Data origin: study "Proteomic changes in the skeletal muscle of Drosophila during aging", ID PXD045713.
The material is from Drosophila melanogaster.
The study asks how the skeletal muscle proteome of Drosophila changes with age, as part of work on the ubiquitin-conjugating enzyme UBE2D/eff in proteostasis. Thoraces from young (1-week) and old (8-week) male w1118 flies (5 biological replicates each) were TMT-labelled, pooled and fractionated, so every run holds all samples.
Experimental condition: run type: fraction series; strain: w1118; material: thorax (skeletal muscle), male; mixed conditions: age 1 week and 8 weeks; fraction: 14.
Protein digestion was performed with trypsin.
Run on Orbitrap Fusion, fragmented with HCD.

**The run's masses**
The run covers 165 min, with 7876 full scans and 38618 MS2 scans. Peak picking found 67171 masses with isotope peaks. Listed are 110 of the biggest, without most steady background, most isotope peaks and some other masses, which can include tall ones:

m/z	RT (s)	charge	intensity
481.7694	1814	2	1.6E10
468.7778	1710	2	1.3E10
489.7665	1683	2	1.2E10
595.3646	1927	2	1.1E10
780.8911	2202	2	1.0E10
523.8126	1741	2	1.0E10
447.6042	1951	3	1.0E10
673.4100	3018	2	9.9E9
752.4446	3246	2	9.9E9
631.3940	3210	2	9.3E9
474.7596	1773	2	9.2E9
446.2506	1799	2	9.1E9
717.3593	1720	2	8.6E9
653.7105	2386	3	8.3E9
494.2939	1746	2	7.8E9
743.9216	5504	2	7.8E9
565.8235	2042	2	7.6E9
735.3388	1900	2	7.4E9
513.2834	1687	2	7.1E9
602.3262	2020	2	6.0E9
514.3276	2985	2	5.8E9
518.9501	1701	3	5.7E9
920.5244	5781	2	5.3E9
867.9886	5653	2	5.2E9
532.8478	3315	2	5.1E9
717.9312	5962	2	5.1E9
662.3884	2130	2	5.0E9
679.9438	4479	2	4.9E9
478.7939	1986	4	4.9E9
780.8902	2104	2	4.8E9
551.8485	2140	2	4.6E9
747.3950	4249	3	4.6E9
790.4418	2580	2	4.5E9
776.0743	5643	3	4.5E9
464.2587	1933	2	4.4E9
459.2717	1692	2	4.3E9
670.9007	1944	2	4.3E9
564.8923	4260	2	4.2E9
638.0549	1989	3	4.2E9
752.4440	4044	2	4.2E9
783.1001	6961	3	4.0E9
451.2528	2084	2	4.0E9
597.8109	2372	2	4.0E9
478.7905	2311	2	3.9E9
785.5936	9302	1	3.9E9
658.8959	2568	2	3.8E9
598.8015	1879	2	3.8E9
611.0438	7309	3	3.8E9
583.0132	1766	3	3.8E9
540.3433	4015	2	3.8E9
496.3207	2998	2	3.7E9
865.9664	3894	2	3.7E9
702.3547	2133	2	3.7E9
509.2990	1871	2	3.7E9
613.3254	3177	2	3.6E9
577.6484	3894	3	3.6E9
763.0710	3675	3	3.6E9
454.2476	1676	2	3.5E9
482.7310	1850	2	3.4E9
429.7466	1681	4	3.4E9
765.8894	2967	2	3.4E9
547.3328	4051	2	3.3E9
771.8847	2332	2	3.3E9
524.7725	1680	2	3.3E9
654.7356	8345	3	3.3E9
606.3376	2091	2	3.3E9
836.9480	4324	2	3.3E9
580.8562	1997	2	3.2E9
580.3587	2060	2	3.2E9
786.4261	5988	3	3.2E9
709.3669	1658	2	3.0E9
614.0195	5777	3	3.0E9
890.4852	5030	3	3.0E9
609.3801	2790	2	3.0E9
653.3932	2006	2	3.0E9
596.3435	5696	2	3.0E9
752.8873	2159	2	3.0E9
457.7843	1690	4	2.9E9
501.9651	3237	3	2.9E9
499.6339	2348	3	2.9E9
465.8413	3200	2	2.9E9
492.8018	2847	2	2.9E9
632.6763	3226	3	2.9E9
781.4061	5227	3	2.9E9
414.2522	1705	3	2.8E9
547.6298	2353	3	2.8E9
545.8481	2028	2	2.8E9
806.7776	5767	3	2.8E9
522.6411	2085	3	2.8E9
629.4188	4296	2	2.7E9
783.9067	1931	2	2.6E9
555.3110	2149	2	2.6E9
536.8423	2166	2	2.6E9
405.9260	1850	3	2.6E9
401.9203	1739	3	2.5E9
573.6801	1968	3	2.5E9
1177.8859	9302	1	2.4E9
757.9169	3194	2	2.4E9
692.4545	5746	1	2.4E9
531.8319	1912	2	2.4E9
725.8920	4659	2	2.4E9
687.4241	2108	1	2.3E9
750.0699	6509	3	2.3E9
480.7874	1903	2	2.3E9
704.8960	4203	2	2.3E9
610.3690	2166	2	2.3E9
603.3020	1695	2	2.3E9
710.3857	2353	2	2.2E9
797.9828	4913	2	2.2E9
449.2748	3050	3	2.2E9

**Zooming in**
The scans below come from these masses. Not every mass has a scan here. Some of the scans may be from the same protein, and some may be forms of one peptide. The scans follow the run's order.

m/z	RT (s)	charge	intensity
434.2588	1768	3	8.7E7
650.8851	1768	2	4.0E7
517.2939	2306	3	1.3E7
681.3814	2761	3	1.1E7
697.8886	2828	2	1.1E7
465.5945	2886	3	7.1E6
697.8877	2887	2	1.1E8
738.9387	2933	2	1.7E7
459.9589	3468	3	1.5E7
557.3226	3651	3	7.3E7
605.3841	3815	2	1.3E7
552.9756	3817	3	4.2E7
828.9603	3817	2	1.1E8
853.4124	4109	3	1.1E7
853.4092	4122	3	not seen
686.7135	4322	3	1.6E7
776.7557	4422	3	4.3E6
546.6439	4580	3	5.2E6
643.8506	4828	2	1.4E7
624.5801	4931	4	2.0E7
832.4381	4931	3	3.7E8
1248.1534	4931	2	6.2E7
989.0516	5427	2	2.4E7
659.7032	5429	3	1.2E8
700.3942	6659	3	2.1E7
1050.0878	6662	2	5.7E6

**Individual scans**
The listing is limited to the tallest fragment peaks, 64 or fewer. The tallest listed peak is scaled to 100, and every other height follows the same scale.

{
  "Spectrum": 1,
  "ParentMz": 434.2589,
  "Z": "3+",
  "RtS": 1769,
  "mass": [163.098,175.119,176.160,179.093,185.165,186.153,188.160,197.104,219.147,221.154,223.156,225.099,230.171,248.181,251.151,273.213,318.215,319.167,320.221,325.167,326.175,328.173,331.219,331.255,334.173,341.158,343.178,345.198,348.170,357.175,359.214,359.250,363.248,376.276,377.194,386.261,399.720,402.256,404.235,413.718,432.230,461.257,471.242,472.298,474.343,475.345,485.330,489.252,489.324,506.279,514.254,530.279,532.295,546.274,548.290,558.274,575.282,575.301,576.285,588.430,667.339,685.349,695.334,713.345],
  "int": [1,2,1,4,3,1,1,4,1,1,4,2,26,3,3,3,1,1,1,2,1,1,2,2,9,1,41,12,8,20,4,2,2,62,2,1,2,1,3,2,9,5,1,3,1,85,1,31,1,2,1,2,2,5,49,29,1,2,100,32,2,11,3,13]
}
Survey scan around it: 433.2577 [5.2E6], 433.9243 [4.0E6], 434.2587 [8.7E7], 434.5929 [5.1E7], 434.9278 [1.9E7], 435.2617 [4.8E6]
Candidates, best first:
1) [+229.1629]-DSGSHLVK[+229.1629] | near certain
Assigned peaks: 576.285 = b4 | 475.345 = y2 | 376.276 = y1 | 548.290 = a4 | 588.430 = y3 | 489.252 = b3 | 558.274 = b4-H2O | 230.171 = whole tag | 357.175 = b5 2+ | 713.345 = b5 | 345.198 = b1 | 685.349 = a5 | 432.230 = b2 | 348.170 = b5-H2O 2+ | 461.257 = a3 | 223.156 = HL-CO internal | 197.104 = SH-CO internal | 251.151 = HL internal | 695.334 = b5-H2O | 404.235 = a2 | 225.099 = SH internal | 363.248 = y4 2+ | 359.250 = y1-NH3 | 413.718 = b6 2+ | 471.242 = b3-H2O

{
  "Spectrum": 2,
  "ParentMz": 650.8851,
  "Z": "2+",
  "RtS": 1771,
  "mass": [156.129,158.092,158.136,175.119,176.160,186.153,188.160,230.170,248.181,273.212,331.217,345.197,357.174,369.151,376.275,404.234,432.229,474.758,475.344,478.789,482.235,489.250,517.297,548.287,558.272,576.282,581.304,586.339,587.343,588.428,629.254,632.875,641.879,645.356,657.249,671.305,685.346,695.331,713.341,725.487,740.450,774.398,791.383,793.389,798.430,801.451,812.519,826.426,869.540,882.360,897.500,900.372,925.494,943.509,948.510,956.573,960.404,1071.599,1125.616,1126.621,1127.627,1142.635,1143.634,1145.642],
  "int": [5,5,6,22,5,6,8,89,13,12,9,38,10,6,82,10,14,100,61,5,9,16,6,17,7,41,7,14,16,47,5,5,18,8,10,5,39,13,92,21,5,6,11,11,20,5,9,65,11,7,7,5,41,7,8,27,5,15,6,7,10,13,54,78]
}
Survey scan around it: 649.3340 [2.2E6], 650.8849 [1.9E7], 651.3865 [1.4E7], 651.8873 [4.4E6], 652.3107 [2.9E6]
Same neutral mass as scan 1, at another charge and at about the same time. Recurring here: scan 1's b2, b3, b4, b5, b5 2+, y1, y2 and y3.
Candidates, best first:
1) [+229.1629]-DSGSHLVK[+229.1629] | near certain
Assigned peaks: 713.341 = b5 | 230.170 = whole tag | 376.275 = y1 | 826.426 = b6 | 475.344 = y2 | 588.428 = y3 | 576.282 = b4 | 925.494 = b7 | 685.346 = a5 | 345.197 = b1 | 956.573 = y7 | 725.487 = y4 | 798.430 = a6 | 641.879 = parent-H2O 2+ | 548.287 = a4 | 489.250 = b3 | 432.229 = b2 | 695.331 = b5-H2O | 869.540 = y6 | 357.174 = b5 2+ | 404.234 = a2 | 812.519 = y5 | 558.272 = b4-H2O | 897.500 = a7 | 369.151 = SGSH internal | 478.789 = y7 2+

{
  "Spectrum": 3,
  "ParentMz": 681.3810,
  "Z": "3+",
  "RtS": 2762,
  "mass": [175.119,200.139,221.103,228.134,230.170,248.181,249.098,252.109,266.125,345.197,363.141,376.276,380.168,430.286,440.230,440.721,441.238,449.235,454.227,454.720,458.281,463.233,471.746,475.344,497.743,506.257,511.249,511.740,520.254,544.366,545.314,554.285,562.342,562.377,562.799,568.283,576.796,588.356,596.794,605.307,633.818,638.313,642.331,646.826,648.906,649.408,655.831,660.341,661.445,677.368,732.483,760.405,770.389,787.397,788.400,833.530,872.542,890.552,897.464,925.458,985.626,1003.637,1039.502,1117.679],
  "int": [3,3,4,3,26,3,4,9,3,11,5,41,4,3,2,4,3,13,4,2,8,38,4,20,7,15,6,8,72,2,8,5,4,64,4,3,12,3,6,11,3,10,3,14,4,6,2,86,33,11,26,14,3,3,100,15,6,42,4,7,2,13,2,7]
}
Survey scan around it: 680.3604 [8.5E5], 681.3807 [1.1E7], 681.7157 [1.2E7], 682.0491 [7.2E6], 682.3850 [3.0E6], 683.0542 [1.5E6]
Candidates, best first:
1) [+229.1629]-DISDQHNLGTAVSVK[+229.1629] | near certain
Assigned peaks: 788.400 = b5 | 660.341 = b4 | 520.254 = b7 2+ | 562.377 = y3 | 890.552 = y7 | 376.276 = y1 | 463.233 = b6 2+ | 661.445 = y4 | 230.170 = whole tag | 732.483 = y5 | 475.344 = y2 | 833.530 = y6 | 646.826 = b10-H2O 2+ | 760.405 = a5 | 1003.637 = y8 | 576.796 = b8 2+ | 605.307 = b9 2+ | 345.197 = b1 | 252.109 = HN internal | 458.281 = b2 | 511.740 = b7-NH3 2+ | 545.314 = b3 | 925.458 = b6 | 1117.679 = y9 | 511.249 = b7-H2O 2+ | 872.542 = y7-H2O | 596.794 = b9-NH3 2+ | 454.227 = b6-H2O 2+ | 897.464 = a6 | 380.168 = QHN internal | 200.139 = NL-CO internal | 228.134 = NL internal | 430.286 = a2 | 266.125 = QH internal | 642.331 = b4-H2O | 568.283 = b8-NH3 2+ | 770.389 = b5-H2O | 544.366 = y3-H2O | 655.831 = b10 2+ | 454.720 = b6-NH3 2+ | 1039.502 = b7 | 985.626 = y8-H2O

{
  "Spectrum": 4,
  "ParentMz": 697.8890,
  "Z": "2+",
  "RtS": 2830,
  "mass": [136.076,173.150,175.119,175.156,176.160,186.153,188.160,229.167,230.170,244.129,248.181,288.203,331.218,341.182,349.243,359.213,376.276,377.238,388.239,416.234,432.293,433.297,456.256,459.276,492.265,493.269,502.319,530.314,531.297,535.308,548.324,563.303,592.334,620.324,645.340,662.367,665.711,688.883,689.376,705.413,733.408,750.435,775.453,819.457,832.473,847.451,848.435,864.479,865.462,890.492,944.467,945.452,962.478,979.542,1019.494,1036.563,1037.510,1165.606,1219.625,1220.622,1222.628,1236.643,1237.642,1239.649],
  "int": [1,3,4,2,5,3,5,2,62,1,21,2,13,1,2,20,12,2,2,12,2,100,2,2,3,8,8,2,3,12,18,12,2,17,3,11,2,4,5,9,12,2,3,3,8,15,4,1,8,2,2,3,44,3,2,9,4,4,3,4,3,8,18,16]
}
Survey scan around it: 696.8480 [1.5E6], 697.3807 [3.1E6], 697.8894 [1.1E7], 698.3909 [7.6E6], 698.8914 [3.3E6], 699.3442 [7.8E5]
Candidates, best first:
1) [+229.1629]-EGFGLNDGK[+229.1629] | near certain
Assigned peaks: 433.297 = y2 | 230.170 = whole tag | 962.478 = b7 | 359.213 = b1 | 548.324 = y3 | 620.324 = b4 | 847.451 = b6 | 331.218 = a1 | 563.303 = b3 | 535.308 = a3 | 416.234 = b2 | 733.408 = b5 | 376.276 = y1 | 662.367 = y4 | 705.413 = a5 | 1036.563 = y8 | 832.473 = y6 | 689.376 = parent-NH3 2+ | 688.883 = parent-H2O 2+ | 819.457 = a6 | 945.452 = b7-NH3 | 775.453 = y5 | 979.542 = y7 | 645.340 = y4-NH3 | 531.297 = y3-NH3 | 388.239 = a2 | 944.467 = b7-H2O | 1019.494 = b8 | 530.314 = y3-H2O

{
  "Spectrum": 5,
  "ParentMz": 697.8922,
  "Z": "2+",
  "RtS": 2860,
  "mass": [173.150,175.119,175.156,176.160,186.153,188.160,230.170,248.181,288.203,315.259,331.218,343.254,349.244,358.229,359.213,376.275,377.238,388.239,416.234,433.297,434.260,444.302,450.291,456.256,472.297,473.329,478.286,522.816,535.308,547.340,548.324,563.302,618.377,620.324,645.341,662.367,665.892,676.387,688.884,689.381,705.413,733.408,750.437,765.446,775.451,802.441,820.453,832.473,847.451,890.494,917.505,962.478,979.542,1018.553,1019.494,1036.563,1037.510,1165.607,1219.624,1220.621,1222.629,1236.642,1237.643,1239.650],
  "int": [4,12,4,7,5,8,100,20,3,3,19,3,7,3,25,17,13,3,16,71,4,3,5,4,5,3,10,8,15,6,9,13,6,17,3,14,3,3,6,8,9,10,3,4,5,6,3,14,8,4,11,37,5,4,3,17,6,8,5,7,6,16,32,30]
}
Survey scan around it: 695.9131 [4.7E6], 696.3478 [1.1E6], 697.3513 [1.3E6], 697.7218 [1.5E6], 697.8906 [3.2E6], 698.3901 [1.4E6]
The same precursor as scan 4 and at about the same time. Recurring here: that scan's y1, y2, y3, y4, y5, y6, y7 and y8.
Candidates, best first:
1) [+229.1629]-EGFGLNDGK[+229.1629] | very likely
Assigned peaks: 230.170 = whole tag | 433.297 = y2 | 962.478 = b7 | 359.213 = b1 | 331.218 = a1 | 620.324 = b4 | 376.275 = y1 | 1036.563 = y8 | 416.234 = b2 | 535.308 = a3 | 832.473 = y6 | 662.367 = y4 | 563.302 = b3 | 733.408 = b5 | 705.413 = a5 | 548.324 = y3 | 689.381 = parent-NH3 2+ | 847.451 = b6 | 688.884 = parent-H2O 2+ | 775.451 = y5 | 979.542 = y7 | 1018.553 = y8-H2O | 1019.494 = b8 | 388.239 = a2 | 645.341 = y4-NH3

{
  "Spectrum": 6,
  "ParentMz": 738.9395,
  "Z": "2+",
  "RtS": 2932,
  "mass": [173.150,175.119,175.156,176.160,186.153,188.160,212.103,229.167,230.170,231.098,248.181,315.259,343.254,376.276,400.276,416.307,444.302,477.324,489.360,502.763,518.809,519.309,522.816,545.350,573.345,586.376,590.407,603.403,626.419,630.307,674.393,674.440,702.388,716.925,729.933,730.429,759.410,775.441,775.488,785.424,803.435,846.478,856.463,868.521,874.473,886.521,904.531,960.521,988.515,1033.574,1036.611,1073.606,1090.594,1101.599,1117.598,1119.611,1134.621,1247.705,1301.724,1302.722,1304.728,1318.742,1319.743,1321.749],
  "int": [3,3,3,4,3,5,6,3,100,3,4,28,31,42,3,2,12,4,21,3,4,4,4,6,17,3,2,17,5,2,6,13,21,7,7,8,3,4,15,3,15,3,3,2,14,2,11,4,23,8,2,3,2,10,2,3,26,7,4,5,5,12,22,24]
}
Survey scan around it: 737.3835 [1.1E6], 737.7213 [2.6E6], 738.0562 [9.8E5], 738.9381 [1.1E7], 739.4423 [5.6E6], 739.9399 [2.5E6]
Candidates, best first:
1) [+229.1629]-ITEETANLK[+229.1629] | near certain
Assigned peaks: 230.170 = whole tag | 376.276 = y1 | 343.254 = b1 | 315.259 = a1 | 1134.621 = y8 | 988.515 = b7 | 489.360 = y2 | 702.388 = b4 | 603.403 = y3 | 573.345 = b3 | 803.435 = b5 | 775.488 = y5 | 874.473 = b6 | 674.440 = y4 | 444.302 = b2 | 904.531 = y6 | 1101.599 = b8 | 1033.574 = y7 | 730.429 = parent-NH3 2+ | 729.933 = parent-H2O 2+ | 674.393 = a4 | 545.350 = a3 | 960.521 = a7 | 775.441 = a5 | 856.463 = b6-H2O | 785.424 = b5-H2O | 586.376 = y3-NH3 | 846.478 = a6 | 231.098 = TE internal | 1073.606 = a8 | 1117.598 = y8-NH3 | 886.521 = y6-H2O | 416.307 = a2

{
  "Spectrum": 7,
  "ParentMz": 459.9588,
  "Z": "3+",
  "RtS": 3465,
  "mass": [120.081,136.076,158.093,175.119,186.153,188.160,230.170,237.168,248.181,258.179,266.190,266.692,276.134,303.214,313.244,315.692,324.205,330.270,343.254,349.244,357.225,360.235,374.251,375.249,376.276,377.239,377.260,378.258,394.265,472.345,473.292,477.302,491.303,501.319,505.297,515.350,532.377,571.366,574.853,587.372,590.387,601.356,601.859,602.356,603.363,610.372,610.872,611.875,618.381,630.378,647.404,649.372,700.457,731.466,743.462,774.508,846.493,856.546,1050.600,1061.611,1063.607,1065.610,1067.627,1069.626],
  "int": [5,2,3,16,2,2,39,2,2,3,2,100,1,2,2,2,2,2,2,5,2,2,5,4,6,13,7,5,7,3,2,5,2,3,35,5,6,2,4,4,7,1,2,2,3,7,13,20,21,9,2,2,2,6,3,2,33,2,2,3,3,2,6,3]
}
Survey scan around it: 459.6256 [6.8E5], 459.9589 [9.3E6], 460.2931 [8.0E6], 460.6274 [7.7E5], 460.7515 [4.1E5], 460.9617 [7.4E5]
Candidates, best first:
1) [+229.1629]-FQEVLK[+229.1629]R | likely
Assigned peaks: 266.692 = y2 2+ | 230.170 = whole tag | 505.297 = b2 | 846.493 = b5 | 175.119 = y1 | 377.239 = b1 | 532.377 = y2 | 515.350 = y2-NH3 | 349.244 = a1 | 120.081 = immonium F | 477.302 = a2 | 501.319 = y6 2+ | 158.093 = y1-NH3 | 258.179 = y2-NH3 2+ | 856.546 = y5-NH3

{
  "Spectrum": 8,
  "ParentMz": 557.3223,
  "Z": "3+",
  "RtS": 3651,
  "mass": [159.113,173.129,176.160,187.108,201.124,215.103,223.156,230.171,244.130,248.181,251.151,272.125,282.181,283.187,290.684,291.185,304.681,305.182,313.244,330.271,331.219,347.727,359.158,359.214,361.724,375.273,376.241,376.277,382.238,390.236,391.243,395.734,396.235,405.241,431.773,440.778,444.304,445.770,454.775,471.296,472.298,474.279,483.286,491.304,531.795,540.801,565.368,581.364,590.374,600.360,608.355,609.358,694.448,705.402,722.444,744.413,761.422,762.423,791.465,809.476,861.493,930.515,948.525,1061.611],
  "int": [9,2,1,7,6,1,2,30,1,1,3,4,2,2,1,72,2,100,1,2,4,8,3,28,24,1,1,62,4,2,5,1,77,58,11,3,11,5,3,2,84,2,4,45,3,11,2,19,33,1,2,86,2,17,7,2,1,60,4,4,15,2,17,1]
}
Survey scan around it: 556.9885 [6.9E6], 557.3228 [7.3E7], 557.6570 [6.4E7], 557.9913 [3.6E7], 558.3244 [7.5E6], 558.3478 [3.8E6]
Candidates, best first:
1) [+229.1629]-ELHLSVGDVDK[+229.1629] | near certain
Assigned peaks: 305.182 = b3 2+ | 609.358 = b3 | 472.298 = b2 | 396.235 = b5-H2O 2+ | 376.277 = y1 | 762.423 = y5 | 405.241 = b5 2+ | 491.304 = y2 | 590.374 = y3 | 230.171 = whole tag | 359.214 = b1 | 361.724 = b4 2+ | 581.364 = a3 | 705.402 = y4 | 948.525 = y7 | 861.493 = y6 | 540.801 = b8 2+ | 444.304 = a2 | 159.113 = SV-CO internal | 722.444 = b4 | 187.108 = SV internal | 201.124 = LS internal | 445.770 = b6-H2O 2+ | 272.125 = VGD internal | 483.286 = b7 2+ | 331.219 = a1 | 809.476 = b5 | 791.465 = b5-H2O | 251.151 = LH internal | 359.158 = SVGD internal | 531.795 = b8-H2O 2+ | 454.775 = b6 2+ | 744.413 = y5-H2O | 930.515 = y7-H2O | 694.448 = a4 | 474.279 = y2-NH3 | 223.156 = LH-CO internal | 173.129 = LS-CO internal | 244.130 = SVG internal | 215.103 = DV internal | 1061.611 = y8

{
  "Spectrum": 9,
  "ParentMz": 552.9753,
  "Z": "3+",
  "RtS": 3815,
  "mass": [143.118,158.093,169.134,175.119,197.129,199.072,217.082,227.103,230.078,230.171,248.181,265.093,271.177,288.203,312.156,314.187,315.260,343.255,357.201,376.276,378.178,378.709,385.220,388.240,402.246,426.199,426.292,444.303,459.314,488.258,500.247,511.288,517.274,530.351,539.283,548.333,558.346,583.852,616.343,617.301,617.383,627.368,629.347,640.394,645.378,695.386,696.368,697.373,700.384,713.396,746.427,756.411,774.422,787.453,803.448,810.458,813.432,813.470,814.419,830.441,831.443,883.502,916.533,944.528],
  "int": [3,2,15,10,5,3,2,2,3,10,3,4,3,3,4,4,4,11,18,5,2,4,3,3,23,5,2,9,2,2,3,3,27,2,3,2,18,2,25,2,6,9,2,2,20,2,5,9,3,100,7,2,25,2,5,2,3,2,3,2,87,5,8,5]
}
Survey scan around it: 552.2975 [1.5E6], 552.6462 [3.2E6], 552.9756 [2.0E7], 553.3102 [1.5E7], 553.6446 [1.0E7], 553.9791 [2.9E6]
Candidates, best first:
1) [+229.1629]-LTNSEGIPVDNLR | near certain
Assigned peaks: 713.396 = y6 | 831.443 = b6 | 517.274 = y4 | 774.422 = b5 | 616.343 = y5 | 402.246 = y3 | 645.378 = b4 | 558.346 = b3 | 357.201 = y6 2+ | 169.134 = PV-CO internal | 343.255 = b1 | 230.171 = whole tag | 175.119 = y1 | 627.368 = b4-H2O | 444.303 = b2 | 916.533 = a7 | 746.427 = a5 | 617.383 = a4 | 944.528 = b7 | 696.368 = y6-NH3 | 803.448 = a6 | 883.502 = y8 | 426.199 = PVDN internal | 197.129 = PV internal | 312.156 = PVD internal | 315.260 = a1 | 385.220 = y3-NH3 | 230.078 = DN internal | 539.283 = PVDNL internal | 500.247 = y4-NH3 | 814.419 = b6-NH3 | 271.177 = y2-NH3 | 288.203 = y2 | 199.072 = SE-H2O internal | 813.432 = b6-H2O | 695.386 = y6-H2O | 530.351 = a3 | 756.411 = b5-H2O | 158.093 = y1-NH3 | 217.082 = SE internal | 426.292 = b2-H2O

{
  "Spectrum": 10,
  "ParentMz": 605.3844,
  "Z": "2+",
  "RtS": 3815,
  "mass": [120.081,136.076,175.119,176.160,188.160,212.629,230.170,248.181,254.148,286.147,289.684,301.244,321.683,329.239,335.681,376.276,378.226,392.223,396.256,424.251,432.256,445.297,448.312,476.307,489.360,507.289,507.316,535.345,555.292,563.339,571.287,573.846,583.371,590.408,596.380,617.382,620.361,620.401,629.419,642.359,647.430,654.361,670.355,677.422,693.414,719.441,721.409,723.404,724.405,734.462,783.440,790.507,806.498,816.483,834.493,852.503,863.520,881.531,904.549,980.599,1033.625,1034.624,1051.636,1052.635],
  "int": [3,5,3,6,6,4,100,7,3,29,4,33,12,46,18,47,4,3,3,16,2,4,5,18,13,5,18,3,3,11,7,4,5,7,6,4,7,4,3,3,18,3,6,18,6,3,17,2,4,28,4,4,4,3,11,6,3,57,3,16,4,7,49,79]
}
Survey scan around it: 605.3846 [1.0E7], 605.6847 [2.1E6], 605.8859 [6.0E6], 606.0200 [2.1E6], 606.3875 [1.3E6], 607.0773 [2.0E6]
Candidates, best first:
1) [+229.1629]-VFSGTLK[+229.1629] | near certain
Assigned peaks: 230.170 = whole tag | 881.531 = y6 | 376.276 = y1 | 329.239 = b1 | 301.244 = a1 | 734.462 = y5 | 476.307 = b2 | 647.430 = y4 | 721.409 = b5 | 489.360 = y2 | 834.493 = b6 | 563.339 = b3 | 620.361 = b4 | 590.408 = y3 | 596.380 = parent-H2O 2+ | 693.414 = a5 | 448.312 = a2 | 806.498 = a6 | 863.520 = y6-H2O | 629.419 = y4-H2O | 816.483 = b6-H2O | 535.345 = a3 | 120.081 = immonium F

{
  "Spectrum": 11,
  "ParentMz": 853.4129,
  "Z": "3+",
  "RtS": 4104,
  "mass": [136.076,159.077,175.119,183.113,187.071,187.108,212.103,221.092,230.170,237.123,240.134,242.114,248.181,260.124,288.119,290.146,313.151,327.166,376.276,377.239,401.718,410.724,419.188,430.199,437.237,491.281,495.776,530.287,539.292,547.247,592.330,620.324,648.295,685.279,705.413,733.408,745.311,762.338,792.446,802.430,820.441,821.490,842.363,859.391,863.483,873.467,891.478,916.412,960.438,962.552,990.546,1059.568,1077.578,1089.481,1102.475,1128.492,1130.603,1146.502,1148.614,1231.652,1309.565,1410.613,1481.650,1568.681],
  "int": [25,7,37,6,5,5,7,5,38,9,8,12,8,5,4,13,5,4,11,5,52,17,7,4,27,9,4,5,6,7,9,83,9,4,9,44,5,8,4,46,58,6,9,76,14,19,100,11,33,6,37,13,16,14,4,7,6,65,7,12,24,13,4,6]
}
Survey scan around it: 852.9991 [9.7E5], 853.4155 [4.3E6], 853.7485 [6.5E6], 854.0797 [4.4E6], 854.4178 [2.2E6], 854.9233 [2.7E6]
Candidates, best first:
1) [+229.1629]-FGGEISAVSATYGETPNTQEDR | near certain
Assigned peaks: 891.478 = b7 | 620.324 = b4 | 859.391 = y7 | 1146.502 = y10 | 820.441 = b6 | 802.430 = b6-H2O | 733.408 = b5 | 230.170 = whole tag | 175.119 = y1 | 990.546 = b8 | 960.438 = y8 | 136.076 = immonium Y | 1309.565 = y11 | 873.467 = b7-H2O | 1077.578 = b9 | 863.483 = a7 | 1089.481 = y9 | 290.146 = y2 | 1410.613 = y12 | 1059.568 = b9-H2O | 242.114 = SAT-H2O internal | 1231.652 = b11-H2O | 592.330 = a4 | 491.281 = b3 | 842.363 = y7-NH3 | 705.413 = a5 | 648.295 = y5 | 762.338 = y6 | 212.103 = PN internal | 1128.492 = y10-H2O | 1148.614 = b10 | 547.247 = y4 | 419.188 = y3 | 159.077 = SA internal | 1130.603 = b10-H2O | 962.552 = a8 | 1568.681 = y14 | 260.124 = SAT internal | 377.239 = b1 | 221.092 = YG internal | 313.151 = TPN internal | 745.311 = y6-NH3 | 187.071 = GE internal | 187.108 = VS internal | 685.279 = PNTQED internal | 430.199 = y7 2+ | 792.446 = a6 | 288.119 = GET internal | 1481.650 = y13

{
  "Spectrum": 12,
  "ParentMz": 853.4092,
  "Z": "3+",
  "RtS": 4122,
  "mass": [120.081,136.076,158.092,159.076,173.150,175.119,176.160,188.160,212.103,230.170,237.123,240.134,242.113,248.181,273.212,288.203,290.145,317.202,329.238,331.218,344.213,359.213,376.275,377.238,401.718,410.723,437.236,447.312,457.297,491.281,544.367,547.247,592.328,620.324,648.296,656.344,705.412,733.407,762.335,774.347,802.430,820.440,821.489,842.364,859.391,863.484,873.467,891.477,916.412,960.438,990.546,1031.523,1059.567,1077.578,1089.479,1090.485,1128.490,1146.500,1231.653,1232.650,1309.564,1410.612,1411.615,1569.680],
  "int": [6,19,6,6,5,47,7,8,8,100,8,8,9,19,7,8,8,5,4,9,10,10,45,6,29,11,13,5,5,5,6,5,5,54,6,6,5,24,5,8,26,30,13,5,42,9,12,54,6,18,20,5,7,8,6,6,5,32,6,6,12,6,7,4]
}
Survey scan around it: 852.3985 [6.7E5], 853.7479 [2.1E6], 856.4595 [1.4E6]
Same precursor as scan 11 and at about the same time. Recurring here: scan 11's y5, y6, y7, y8, y9, y10, y11 and y12.
Candidates, best first:
1) [+229.1629]-FGGEISAVSATYGETPNTQEDR | near certain
Assigned peaks: 230.170 = whole tag | 891.477 = b7 | 620.324 = b4 | 175.119 = y1 | 859.391 = y7 | 1146.500 = y10 | 820.440 = b6 | 802.430 = b6-H2O | 733.407 = b5 | 990.546 = b8 | 136.076 = immonium Y | 960.438 = y8 | 1309.564 = y11 | 873.467 = b7-H2O | 863.484 = a7 | 1077.578 = b9 | 212.103 = PN internal | 290.145 = y2 | 1059.567 = b9-H2O | 1411.615 = y12 M+1 | 159.076 = SA internal | 1232.650 = b11-H2O M+1 | 648.296 = y5 | 120.081 = immonium F | 1090.485 = y9 M+1 | 1410.612 = y12 | 1231.653 = b11-H2O | 158.092 = y1-NH3 | 377.238 = b1 | 1089.479 = y9 | 547.247 = y4 | 1128.490 = y10-H2O | 842.364 = y7-NH3 | 762.335 = y6 | 491.281 = b3 | 592.328 = a4 | 705.412 = a5

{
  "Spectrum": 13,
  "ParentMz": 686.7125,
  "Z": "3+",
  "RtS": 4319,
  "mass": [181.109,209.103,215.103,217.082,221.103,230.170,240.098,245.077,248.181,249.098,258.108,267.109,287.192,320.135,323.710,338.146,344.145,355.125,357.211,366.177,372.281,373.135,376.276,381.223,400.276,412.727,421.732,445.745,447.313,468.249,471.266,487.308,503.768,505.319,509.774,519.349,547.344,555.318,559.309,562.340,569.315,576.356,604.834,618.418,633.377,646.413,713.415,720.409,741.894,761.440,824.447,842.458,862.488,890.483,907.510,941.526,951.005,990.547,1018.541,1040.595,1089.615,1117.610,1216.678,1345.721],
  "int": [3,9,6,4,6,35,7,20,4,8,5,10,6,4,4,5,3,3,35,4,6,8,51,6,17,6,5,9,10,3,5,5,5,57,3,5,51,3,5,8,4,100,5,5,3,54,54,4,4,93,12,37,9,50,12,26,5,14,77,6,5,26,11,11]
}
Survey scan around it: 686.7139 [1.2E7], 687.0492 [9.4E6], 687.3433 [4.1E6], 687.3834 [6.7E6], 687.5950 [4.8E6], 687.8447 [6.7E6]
Candidates, best first:
1) [+229.1629]-GLFVDEQVVEHAEK[+229.1629] | near certain
Assigned peaks: 576.356 = y3 | 761.440 = b5 | 1018.541 = b7 | 505.319 = y2 | 646.413 = b4 | 713.415 = y4 | 376.276 = y1 | 547.344 = b3 | 890.483 = b6 | 842.458 = y5 | 230.170 = whole tag | 357.211 = y4 2+ | 1117.610 = b8 | 941.526 = y6 | 245.077 = DE internal | 400.276 = b2 | 990.547 = a7 | 824.447 = y5-H2O | 1345.721 = b10 | 1216.678 = b9 | 267.109 = EH internal | 209.103 = HA internal | 862.488 = a6 | 373.135 = DEQ internal | 249.098 = EH-H2O internal | 240.098 = EQ-H2O internal | 1040.595 = y7 | 287.192 = b1 | 412.727 = y5-H2O 2+ | 215.103 = VD internal | 372.281 = a2 | 487.308 = y2-H2O | 471.266 = y6 2+ | 338.146 = EHA internal | 258.108 = EQ internal | 1089.615 = a8 | 618.418 = a4 | 421.732 = y5 2+ | 519.349 = a3 | 217.082 = DE-CO internal | 320.135 = EHA-H2O internal | 366.177 = VEH internal | 741.894 = b11 2+ | 181.109 = HA-CO internal | 355.125 = DEQ-H2O internal | 344.145 = VDE internal

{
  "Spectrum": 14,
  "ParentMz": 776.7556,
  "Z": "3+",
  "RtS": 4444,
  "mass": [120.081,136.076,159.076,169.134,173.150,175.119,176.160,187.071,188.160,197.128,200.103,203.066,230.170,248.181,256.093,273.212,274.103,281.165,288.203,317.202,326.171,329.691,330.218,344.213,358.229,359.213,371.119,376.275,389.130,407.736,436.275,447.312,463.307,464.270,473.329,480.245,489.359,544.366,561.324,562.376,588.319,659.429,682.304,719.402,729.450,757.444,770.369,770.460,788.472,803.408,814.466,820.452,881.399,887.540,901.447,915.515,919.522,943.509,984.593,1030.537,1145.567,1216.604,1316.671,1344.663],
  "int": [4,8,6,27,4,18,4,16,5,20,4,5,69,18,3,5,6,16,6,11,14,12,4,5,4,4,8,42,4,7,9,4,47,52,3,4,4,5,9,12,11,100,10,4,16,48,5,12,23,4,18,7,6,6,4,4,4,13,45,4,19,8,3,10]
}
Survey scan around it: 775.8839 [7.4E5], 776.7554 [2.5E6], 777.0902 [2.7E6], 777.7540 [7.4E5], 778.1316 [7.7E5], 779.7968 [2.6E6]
Candidates, best first:
1) [+229.1629]-SFPPVGESDAQPVEPVSK[+229.1629] | near certain
Assigned peaks: 659.429 = y4 | 230.170 = whole tag | 464.270 = b2 | 757.444 = b5 | 463.307 = y2 | 984.593 = y7 | 376.275 = y1 | 169.134 = PV-CO internal | 788.472 = y5 | 197.128 = PV internal | 1145.567 = b9 | 814.466 = b6 | 187.071 = GE internal | 729.450 = a5 | 326.171 = PVE internal | 943.509 = b7 | 770.460 = y5-H2O | 562.376 = y3 | 317.202 = b1 | 1344.663 = b11 | 436.275 = a2 | 561.324 = b3 | 1216.604 = b10 | 274.103 = GES internal | 887.540 = y6 | 159.076 = GE-CO internal | 544.366 = y3-H2O | 203.066 = SD internal | 480.245 = PPVGE internal | 389.130 = GESD internal | 915.515 = a7 | 120.081 = immonium F | 200.103 = AQ internal | 330.218 = y4 2+ | 1030.537 = b8 | 1316.671 = a11 | 256.093 = GES-H2O internal

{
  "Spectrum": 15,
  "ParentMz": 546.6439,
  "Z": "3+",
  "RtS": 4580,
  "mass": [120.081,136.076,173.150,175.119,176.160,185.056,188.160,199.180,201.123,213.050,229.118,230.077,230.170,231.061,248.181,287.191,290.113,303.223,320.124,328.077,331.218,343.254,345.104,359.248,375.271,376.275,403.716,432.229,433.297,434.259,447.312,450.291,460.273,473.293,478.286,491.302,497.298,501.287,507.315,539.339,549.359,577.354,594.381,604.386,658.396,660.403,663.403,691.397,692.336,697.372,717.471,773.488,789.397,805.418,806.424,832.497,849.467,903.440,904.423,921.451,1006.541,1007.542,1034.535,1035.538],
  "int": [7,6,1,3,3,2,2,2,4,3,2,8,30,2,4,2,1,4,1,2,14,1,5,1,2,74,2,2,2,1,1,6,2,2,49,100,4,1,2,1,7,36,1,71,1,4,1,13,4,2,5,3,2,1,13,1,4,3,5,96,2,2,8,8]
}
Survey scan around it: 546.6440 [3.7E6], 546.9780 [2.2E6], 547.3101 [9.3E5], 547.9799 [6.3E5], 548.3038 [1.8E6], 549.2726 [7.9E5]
Candidates, best first:
1) [+229.1629]-TFVNDDIIDK[+229.1629] | near certain
Assigned peaks: 491.302 = y2 | 921.451 = b6 | 376.275 = y1 | 604.386 = y3 | 478.286 = b2 | 577.354 = b3 | 230.170 = whole tag | 331.218 = b1 | 806.424 = b5 | 691.397 = b4 | 1035.538 = b7 M+1 | 230.077 = ND internal | 1034.535 = b7 | 120.081 = immonium F | 549.359 = a3 | 450.291 = a2 | 904.423 = b6-NH3 | 717.471 = y4 | 345.104 = NDD internal | 201.123 = DI-CO internal | 303.223 = a1 | 903.440 = b6-H2O | 460.273 = b2-H2O | 789.397 = b5-NH3 | 1007.542 = a7 M+1 | 1006.541 = a7 | 231.061 = DD internal | 229.118 = DI internal | 473.293 = y2-H2O | 663.403 = a4 | 359.248 = y1-NH3 | 832.497 = y5

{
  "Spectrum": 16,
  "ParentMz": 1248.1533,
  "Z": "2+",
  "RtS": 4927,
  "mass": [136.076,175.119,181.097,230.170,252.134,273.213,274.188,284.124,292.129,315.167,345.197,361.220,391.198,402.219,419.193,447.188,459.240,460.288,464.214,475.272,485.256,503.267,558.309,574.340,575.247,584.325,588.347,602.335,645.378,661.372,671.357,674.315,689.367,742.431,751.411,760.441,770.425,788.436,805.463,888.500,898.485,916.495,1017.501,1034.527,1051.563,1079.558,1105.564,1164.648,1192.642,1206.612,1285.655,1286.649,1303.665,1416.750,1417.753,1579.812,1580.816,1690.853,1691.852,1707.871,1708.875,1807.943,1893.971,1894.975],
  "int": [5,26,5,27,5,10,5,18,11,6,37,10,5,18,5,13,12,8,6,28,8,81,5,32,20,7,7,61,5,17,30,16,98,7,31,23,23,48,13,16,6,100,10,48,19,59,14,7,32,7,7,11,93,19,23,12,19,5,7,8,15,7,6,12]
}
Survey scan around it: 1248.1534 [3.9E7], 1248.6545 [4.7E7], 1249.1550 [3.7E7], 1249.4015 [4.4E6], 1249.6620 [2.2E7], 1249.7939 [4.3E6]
Candidates, best first:
1) [+229.1629]-DGTVSVQYLPTAPGEYQVSVR | near certain
Assigned peaks: 916.495 = b7 | 689.367 = b5 | 1303.665 = y12 | 503.267 = b3 | 602.335 = b4 | 1079.558 = b8 | 788.436 = b6 | 1034.527 = y9 | 345.197 = b1 | 574.340 = a4 | 1192.642 = b9 | 751.411 = y6 | 671.357 = b5-H2O | 475.272 = a3 | 230.170 = whole tag | 175.119 = y1 | 770.425 = b6-H2O | 1417.753 = y13 M+1 | 760.441 = a6 | 575.247 = PGEYQ internal | 1416.750 = y13 | 1580.816 = y14 M+1 | 1051.563 = a8 | 402.219 = b2 | 284.124 = PGE internal | 661.372 = a5 | 888.500 = a7 | 674.315 = PGEYQV internal | 1708.875 = y15 M+1 | 1105.564 = y10 | 447.188 = PGEY internal | 1894.975 = y17 M+1 | 1579.812 = y14 | 292.129 = QY internal | 1286.649 = y12-NH3 | 361.220 = y3 | 1017.501 = y9-NH3 | 485.256 = b3-H2O | 1707.871 = y15 | 460.288 = y4 | 584.325 = b4-H2O | 1691.852 = y15-NH3 M+1 | 1285.655 = y12-H2O | 1164.648 = a9 | 588.347 = y5 | 1206.612 = y11 | 1893.971 = y17 | 898.485 = b7-H2O | 315.167 = SVQ internal | 1690.853 = y15-NH3 | 136.076 = immonium Y | 274.188 = y2 | 391.198 = VQY internal

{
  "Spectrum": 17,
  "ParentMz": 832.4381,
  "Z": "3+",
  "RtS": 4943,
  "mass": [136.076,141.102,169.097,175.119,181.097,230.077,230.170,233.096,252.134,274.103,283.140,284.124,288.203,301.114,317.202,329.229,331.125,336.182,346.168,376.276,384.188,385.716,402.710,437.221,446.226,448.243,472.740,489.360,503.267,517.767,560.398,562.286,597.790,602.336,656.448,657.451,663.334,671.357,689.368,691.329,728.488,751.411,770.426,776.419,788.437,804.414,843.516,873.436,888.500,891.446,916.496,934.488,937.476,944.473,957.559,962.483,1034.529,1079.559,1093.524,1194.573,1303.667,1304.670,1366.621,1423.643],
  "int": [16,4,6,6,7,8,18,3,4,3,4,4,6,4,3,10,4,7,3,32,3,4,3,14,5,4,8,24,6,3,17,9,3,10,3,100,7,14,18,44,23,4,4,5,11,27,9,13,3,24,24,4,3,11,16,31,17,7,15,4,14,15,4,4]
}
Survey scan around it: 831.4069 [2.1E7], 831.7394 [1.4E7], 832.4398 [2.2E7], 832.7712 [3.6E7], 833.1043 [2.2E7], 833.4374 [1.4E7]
Same neutral mass as scan 16, in a different charge state and at about the same time. The peaks in common include scan 16's b5, b6, b7, b8, y1, y6, y9 and y12.
Candidates, best first:
1) [+229.1629]-DGTVSVQYLPTAPGEYQVSVR | near certain
Assigned peaks: 916.496 = b7 | 689.368 = b5 | 230.170 = whole tag | 1034.529 = y9 | 136.076 = immonium Y | 1304.670 = y12 M+1 | 1303.667 = y12 | 671.357 = b5-H2O | 788.437 = b6 | 602.336 = b4 | 1079.559 = b8 | 503.267 = b3 | 175.119 = y1 | 751.411 = y6 | 770.426 = b6-H2O | 284.124 = PGE internal | 937.476 = y8 | 517.767 = y9 2+ | 317.202 = a1 | 888.500 = a7

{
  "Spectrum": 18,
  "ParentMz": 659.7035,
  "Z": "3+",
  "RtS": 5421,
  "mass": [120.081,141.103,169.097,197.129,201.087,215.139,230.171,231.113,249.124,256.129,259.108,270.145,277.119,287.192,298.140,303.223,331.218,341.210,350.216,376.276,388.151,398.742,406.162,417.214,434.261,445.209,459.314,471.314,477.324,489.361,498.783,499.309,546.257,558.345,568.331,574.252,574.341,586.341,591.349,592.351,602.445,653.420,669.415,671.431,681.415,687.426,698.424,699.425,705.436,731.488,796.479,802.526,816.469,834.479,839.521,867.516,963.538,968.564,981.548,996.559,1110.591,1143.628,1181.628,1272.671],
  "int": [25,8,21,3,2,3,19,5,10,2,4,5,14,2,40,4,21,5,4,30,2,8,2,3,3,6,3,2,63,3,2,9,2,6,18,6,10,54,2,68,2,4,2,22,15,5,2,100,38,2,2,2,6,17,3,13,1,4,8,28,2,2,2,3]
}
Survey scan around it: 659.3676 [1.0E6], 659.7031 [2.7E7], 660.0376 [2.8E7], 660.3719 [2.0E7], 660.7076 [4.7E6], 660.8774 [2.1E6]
Candidates, best first:
1) [+229.1629]-TPASLPAEFEIDTK[+229.1629] | near certain
Assigned peaks: 699.425 = b5 | 592.351 = y3 | 477.324 = y2 | 586.341 = b4 | 298.140 = PAE internal | 705.436 = y4 | 376.276 = y1 | 996.559 = b8 | 120.081 = immonium F | 671.431 = a5 | 331.218 = b1 | 169.097 = PA internal | 230.171 = whole tag | 568.331 = b4-H2O | 834.479 = y5 | 681.415 = b5-H2O | 277.119 = EF internal | 867.516 = b7 | 249.124 = EF-CO internal | 574.341 = y3-H2O | 499.309 = b3 | 141.103 = PA-CO internal | 981.548 = y6 | 445.209 = PAEF internal | 816.469 = y5-H2O | 558.345 = a4 | 574.252 = PAEFE internal | 687.426 = y4-H2O | 968.564 = a8 | 259.108 = EF-H2O internal | 303.223 = a1 | 459.314 = y2-H2O | 1272.671 = b10 | 839.521 = a7 | 201.087 = AE internal | 1110.591 = y7 | 471.314 = a3 | 796.479 = b6 | 1143.628 = b9 | 388.151 = EFE-H2O internal | 256.129 = PAS internal | 406.162 = EFE internal | 1181.628 = y8 | 963.538 = y6-H2O

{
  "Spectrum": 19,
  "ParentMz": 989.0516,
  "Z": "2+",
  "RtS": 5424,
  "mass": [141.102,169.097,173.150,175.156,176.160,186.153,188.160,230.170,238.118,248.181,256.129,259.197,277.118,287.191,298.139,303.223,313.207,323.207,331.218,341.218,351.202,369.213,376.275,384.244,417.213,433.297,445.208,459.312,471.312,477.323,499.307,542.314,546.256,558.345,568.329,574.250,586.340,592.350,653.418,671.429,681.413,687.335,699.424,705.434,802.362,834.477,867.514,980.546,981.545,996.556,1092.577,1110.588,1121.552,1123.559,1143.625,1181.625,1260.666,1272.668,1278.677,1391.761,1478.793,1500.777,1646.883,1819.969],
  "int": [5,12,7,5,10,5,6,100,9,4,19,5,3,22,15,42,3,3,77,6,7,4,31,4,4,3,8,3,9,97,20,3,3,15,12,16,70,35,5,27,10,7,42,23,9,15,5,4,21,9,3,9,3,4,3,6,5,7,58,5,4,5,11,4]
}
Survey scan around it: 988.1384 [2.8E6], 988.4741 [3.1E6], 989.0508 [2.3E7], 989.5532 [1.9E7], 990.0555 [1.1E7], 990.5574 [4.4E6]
Same neutral mass as scan 18, at another charge and at about the same time. Recurring here: that scan's y1, y2, y3, y4, y5, y6, y7 and y8.
Candidates, best first:
1) [+229.1629]-TPASLPAEFEIDTK[+229.1629] | near certain
Assigned peaks: 230.170 = whole tag | 477.323 = y2 | 331.218 = b1 | 586.340 = b4 | 1278.677 = y9 | 699.424 = b5 | 303.223 = a1 | 592.350 = y3 | 376.275 = y1 | 671.429 = a5 | 705.434 = y4 | 981.545 = y6 | 499.307 = b3 | 256.129 = PAS internal | 574.250 = PAEFE internal | 558.345 = a4 | 298.139 = PAE internal | 834.477 = y5 | 169.097 = PA internal | 568.329 = b4-H2O | 1646.883 = y13 | 681.413 = b5-H2O | 996.556 = b8 | 1110.588 = y7 | 238.118 = PAS-H2O internal | 471.312 = a3 | 445.208 = PAEF internal | 687.335 = PAEFEI internal | 1272.668 = b10 | 1181.625 = y8 | 1500.777 = b12 | 867.514 = b7 | 1260.666 = y9-H2O | 141.102 = PA-CO internal | 1391.761 = y10 | 1478.793 = y11 | 980.546 = parent-NH3 2+ | 369.213 = PASL internal | 1143.625 = b9 | 459.312 = y2-H2O | 1092.577 = y7-H2O | 277.118 = EF internal

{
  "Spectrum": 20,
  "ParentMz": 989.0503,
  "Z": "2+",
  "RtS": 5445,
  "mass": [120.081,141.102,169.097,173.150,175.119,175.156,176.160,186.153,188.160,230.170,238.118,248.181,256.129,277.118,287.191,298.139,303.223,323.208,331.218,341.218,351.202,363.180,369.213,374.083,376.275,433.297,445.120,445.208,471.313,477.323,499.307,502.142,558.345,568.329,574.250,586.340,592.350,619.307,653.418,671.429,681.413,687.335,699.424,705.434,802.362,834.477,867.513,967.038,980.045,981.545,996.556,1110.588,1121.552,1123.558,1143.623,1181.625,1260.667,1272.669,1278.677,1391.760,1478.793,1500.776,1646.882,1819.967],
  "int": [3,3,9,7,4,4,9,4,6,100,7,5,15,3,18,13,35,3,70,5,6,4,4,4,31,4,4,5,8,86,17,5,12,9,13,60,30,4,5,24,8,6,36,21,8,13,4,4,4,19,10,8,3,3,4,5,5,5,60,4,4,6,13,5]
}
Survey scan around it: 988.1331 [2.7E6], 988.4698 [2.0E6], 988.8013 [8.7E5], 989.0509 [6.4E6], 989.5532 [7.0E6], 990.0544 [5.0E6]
The same precursor as scan 19 and at about the same time. The peaks in common include scan 19's y5, y6, y7, y8, y9, y10, y11 and y13.
Candidates, best first:
1) [+229.1629]-TPASLPAEFEIDTK[+229.1629] | near certain
Assigned peaks: 230.170 = whole tag | 477.323 = y2 | 331.218 = b1 | 1278.677 = y9 | 586.340 = b4 | 699.424 = b5 | 303.223 = a1 | 376.275 = y1 | 592.350 = y3 | 671.429 = a5 | 705.434 = y4 | 981.545 = y6 | 499.307 = b3 | 256.129 = PAS internal | 574.250 = PAEFE internal | 298.139 = PAE internal | 1646.882 = y13 | 834.477 = y5 | 558.345 = a4 | 996.556 = b8 | 568.329 = b4-H2O | 169.097 = PA internal | 681.413 = b5-H2O | 1110.588 = y7 | 471.313 = a3 | 238.118 = PAS-H2O internal | 687.335 = PAEFEI internal | 1500.776 = b12 | 445.208 = PAEF internal | 1272.669 = b10 | 1181.625 = y8 | 1260.667 = y9-H2O | 1478.793 = y11 | 1391.760 = y10 | 867.513 = b7 | 369.213 = PASL internal | 1143.623 = b9 | 980.045 = parent-H2O 2+ | 120.081 = immonium F | 141.102 = PA-CO internal | 277.118 = EF internal

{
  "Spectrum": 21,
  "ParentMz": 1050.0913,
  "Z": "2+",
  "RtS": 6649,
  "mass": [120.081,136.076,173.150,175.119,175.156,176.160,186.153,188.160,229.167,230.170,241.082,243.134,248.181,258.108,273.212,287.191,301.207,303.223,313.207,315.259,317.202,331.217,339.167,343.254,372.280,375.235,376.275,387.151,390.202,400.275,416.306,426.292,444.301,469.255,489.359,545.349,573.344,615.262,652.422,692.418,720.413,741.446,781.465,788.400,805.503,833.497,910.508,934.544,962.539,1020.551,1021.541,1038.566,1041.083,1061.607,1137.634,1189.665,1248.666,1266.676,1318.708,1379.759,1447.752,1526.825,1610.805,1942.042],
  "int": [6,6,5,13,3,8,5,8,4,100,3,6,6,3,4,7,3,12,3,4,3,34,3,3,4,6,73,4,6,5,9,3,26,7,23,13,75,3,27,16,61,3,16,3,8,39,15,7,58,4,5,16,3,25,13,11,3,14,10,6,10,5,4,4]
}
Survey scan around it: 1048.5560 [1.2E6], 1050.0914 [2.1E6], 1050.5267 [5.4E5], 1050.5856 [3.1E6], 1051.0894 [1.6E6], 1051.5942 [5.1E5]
Candidates, best first:
1) [+229.1629]-TLEFIEVQEEYIK[+229.1629] | near certain
Assigned peaks: 230.170 = whole tag | 573.344 = b3 | 376.275 = y1 | 720.413 = b4 | 962.539 = b6 | 833.497 = b5 | 331.217 = b1 | 652.422 = y3 | 444.301 = b2 | 1061.607 = b7 | 489.359 = y2 | 781.465 = y4 | 692.418 = a4 | 1038.566 = y6 | 910.508 = y5 | 1266.676 = y8 | 545.349 = a3 | 1137.634 = y7 | 303.223 = a1 | 1189.665 = b8 | 1318.708 = b9 | 1447.752 = b10 | 416.306 = a2 | 805.503 = a5 | 934.544 = a6 | 136.076 = immonium Y | 120.081 = immonium F | 390.202 = LEF internal | 1379.759 = y9 | 243.134 = LE internal | 1021.541 = y6-NH3 | 1526.825 = y10 | 387.151 = QEE internal | 1610.805 = b11 | 1020.551 = y6-H2O | 258.108 = QE internal | 426.292 = b2-H2O | 1041.083 = parent-H2O 2+ | 1248.666 = y8-H2O

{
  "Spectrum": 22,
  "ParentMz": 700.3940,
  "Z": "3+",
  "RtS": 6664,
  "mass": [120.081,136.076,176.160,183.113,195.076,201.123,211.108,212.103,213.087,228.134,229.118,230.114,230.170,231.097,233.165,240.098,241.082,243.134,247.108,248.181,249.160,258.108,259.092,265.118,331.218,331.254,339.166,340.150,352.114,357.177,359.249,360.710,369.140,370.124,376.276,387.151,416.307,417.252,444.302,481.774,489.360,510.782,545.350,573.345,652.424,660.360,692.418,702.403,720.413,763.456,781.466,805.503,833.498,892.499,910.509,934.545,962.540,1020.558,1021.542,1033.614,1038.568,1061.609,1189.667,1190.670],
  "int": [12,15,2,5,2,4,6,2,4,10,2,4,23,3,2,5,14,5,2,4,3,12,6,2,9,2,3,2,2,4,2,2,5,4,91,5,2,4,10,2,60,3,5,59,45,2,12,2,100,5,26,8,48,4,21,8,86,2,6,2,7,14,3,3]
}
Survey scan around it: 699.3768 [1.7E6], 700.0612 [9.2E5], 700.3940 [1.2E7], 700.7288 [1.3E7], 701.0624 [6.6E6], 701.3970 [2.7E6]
The same neutral mass as scan 21, at another charge and at about the same time. Recurring here: that scan's b7, b8, y1, y2, y3, y4, y5 and y6.
Candidates, best first:
1) [+229.1629]-TLEFIEVQEEYIK[+229.1629] | near certain
Assigned peaks: 720.413 = b4 | 376.276 = y1 | 962.540 = b6 | 489.360 = y2 | 573.345 = b3 | 833.498 = b5 | 652.424 = y3 | 781.466 = y4 | 230.170 = whole tag | 910.509 = y5 | 136.076 = immonium Y | 1061.609 = b7 | 241.082 = EE-H2O internal | 692.418 = a4 | 120.081 = immonium F | 258.108 = QE internal | 228.134 = VQ internal | 444.302 = b2 | 331.218 = b1 | 934.545 = a6 | 805.503 = a5 | 1038.568 = y6 | 259.092 = EE internal | 1021.542 = y6-NH3 | 211.108 = EV-H2O internal | 387.151 = QEE internal | 763.456 = y4-H2O | 369.140 = QEE-H2O internal | 545.350 = a3 | 240.098 = QE-H2O internal | 243.134 = LE internal | 357.177 = EVQ internal | 201.123 = EV-CO internal | 892.499 = y5-H2O | 230.114 = QE-CO internal | 1190.670 = b8 M+1 | 510.782 = y6-H2O 2+ | 339.166 = EVQ-H2O internal | 231.097 = EE-CO internal | 1189.667 = b8 | 702.403 = b4-H2O | 1033.614 = a7 | 416.307 = a2 | 359.249 = y1-NH3 | 1020.558 = y6-H2O | 229.118 = EV internal

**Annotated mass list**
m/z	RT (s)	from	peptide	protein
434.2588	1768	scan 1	[+229.1629]-DSGSHLVK[+229.1629]	cher
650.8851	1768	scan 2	[+229.1629]-DSGSHLVK[+229.1629]	cher
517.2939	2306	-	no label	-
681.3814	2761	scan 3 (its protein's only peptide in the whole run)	[+229.1629]-DISDQHNLGTAVSVK[+229.1629]	eIF3c (rests on one peptide)
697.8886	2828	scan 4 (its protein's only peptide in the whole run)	[+229.1629]-EGFGLNDGK[+229.1629]	NTPase (rests on one peptide)
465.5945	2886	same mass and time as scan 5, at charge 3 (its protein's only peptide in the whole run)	[+229.1629]-EGFGLNDGK[+229.1629]	NTPase (rests on one peptide)
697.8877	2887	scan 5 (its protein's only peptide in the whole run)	[+229.1629]-EGFGLNDGK[+229.1629]	NTPase (rests on one peptide)
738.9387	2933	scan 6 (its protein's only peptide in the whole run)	[+229.1629]-ITEETANLK[+229.1629]	Tdrd3 (rests on one peptide)
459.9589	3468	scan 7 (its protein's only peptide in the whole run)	[+229.1629]-FQEVLK[+229.1629]R (uncertain)	mon2, if the peptide is right (rests on one peptide)
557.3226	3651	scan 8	[+229.1629]-ELHLSVGDVDK[+229.1629]	nwk
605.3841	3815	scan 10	[+229.1629]-VFSGTLK[+229.1629]	Ribosome assembly protein 1 (Q9VV61)
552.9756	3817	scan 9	[+229.1629]-LTNSEGIPVDNLR	cher
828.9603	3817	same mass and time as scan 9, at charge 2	[+229.1629]-LTNSEGIPVDNLR	cher
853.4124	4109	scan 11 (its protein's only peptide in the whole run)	[+229.1629]-FGGEISAVSATYGETPNTQEDR	Had2 (rests on one peptide)
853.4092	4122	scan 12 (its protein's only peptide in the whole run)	[+229.1629]-FGGEISAVSATYGETPNTQEDR	Had2 (rests on one peptide)
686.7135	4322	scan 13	[+229.1629]-GLFVDEQVVEHAEK[+229.1629]	Ribosome assembly protein 1 (Q9VV61)
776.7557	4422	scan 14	[+229.1629]-SFPPVGESDAQPVEPVSK[+229.1629]	nwk
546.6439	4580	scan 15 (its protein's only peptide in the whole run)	[+229.1629]-TFVNDDIIDK[+229.1629]	IP07868p (Q4V5V9) (rests on one peptide)
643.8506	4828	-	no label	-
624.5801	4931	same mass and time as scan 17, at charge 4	[+229.1629]-DGTVSVQYLPTAPGEYQVSVR	cher
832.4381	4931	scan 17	[+229.1629]-DGTVSVQYLPTAPGEYQVSVR	cher
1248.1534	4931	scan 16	[+229.1629]-DGTVSVQYLPTAPGEYQVSVR	cher
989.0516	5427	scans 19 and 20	[+229.1629]-TPASLPAEFEIDTK[+229.1629]	cher
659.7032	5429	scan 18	[+229.1629]-TPASLPAEFEIDTK[+229.1629]	cher
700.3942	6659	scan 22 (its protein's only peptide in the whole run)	[+229.1629]-TLEFIEVQEEYIK[+229.1629]	26S proteasome regulatory subunit 6B (E1UIA5) (rests on one peptide)
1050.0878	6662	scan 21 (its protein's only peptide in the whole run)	[+229.1629]-TLEFIEVQEEYIK[+229.1629]	26S proteasome regulatory subunit 6B (E1UIA5) (rests on one peptide)

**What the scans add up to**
- Scans 1, 2, 9, 16, 17, 18, 19 and 20: 4 peptides of Filamin-A (cher, Q9VEN1). These scans cover residues 1067-1079, 1141-1154, 1480-1500 and 1801-1808 of its 2210 residues.
- Scans 8 and 14: 2 peptides of Protein nervous wreck (nwk, X2JAU8). These scans cover residues 143-153 and 868-885 of its 1075 residues.
- Scans 10 and 13: 2 peptides of Ribosome assembly protein 1 (CG10162, Q9VV61). These scans cover residues 492-498 and 1012-1025 of its 1033 residues.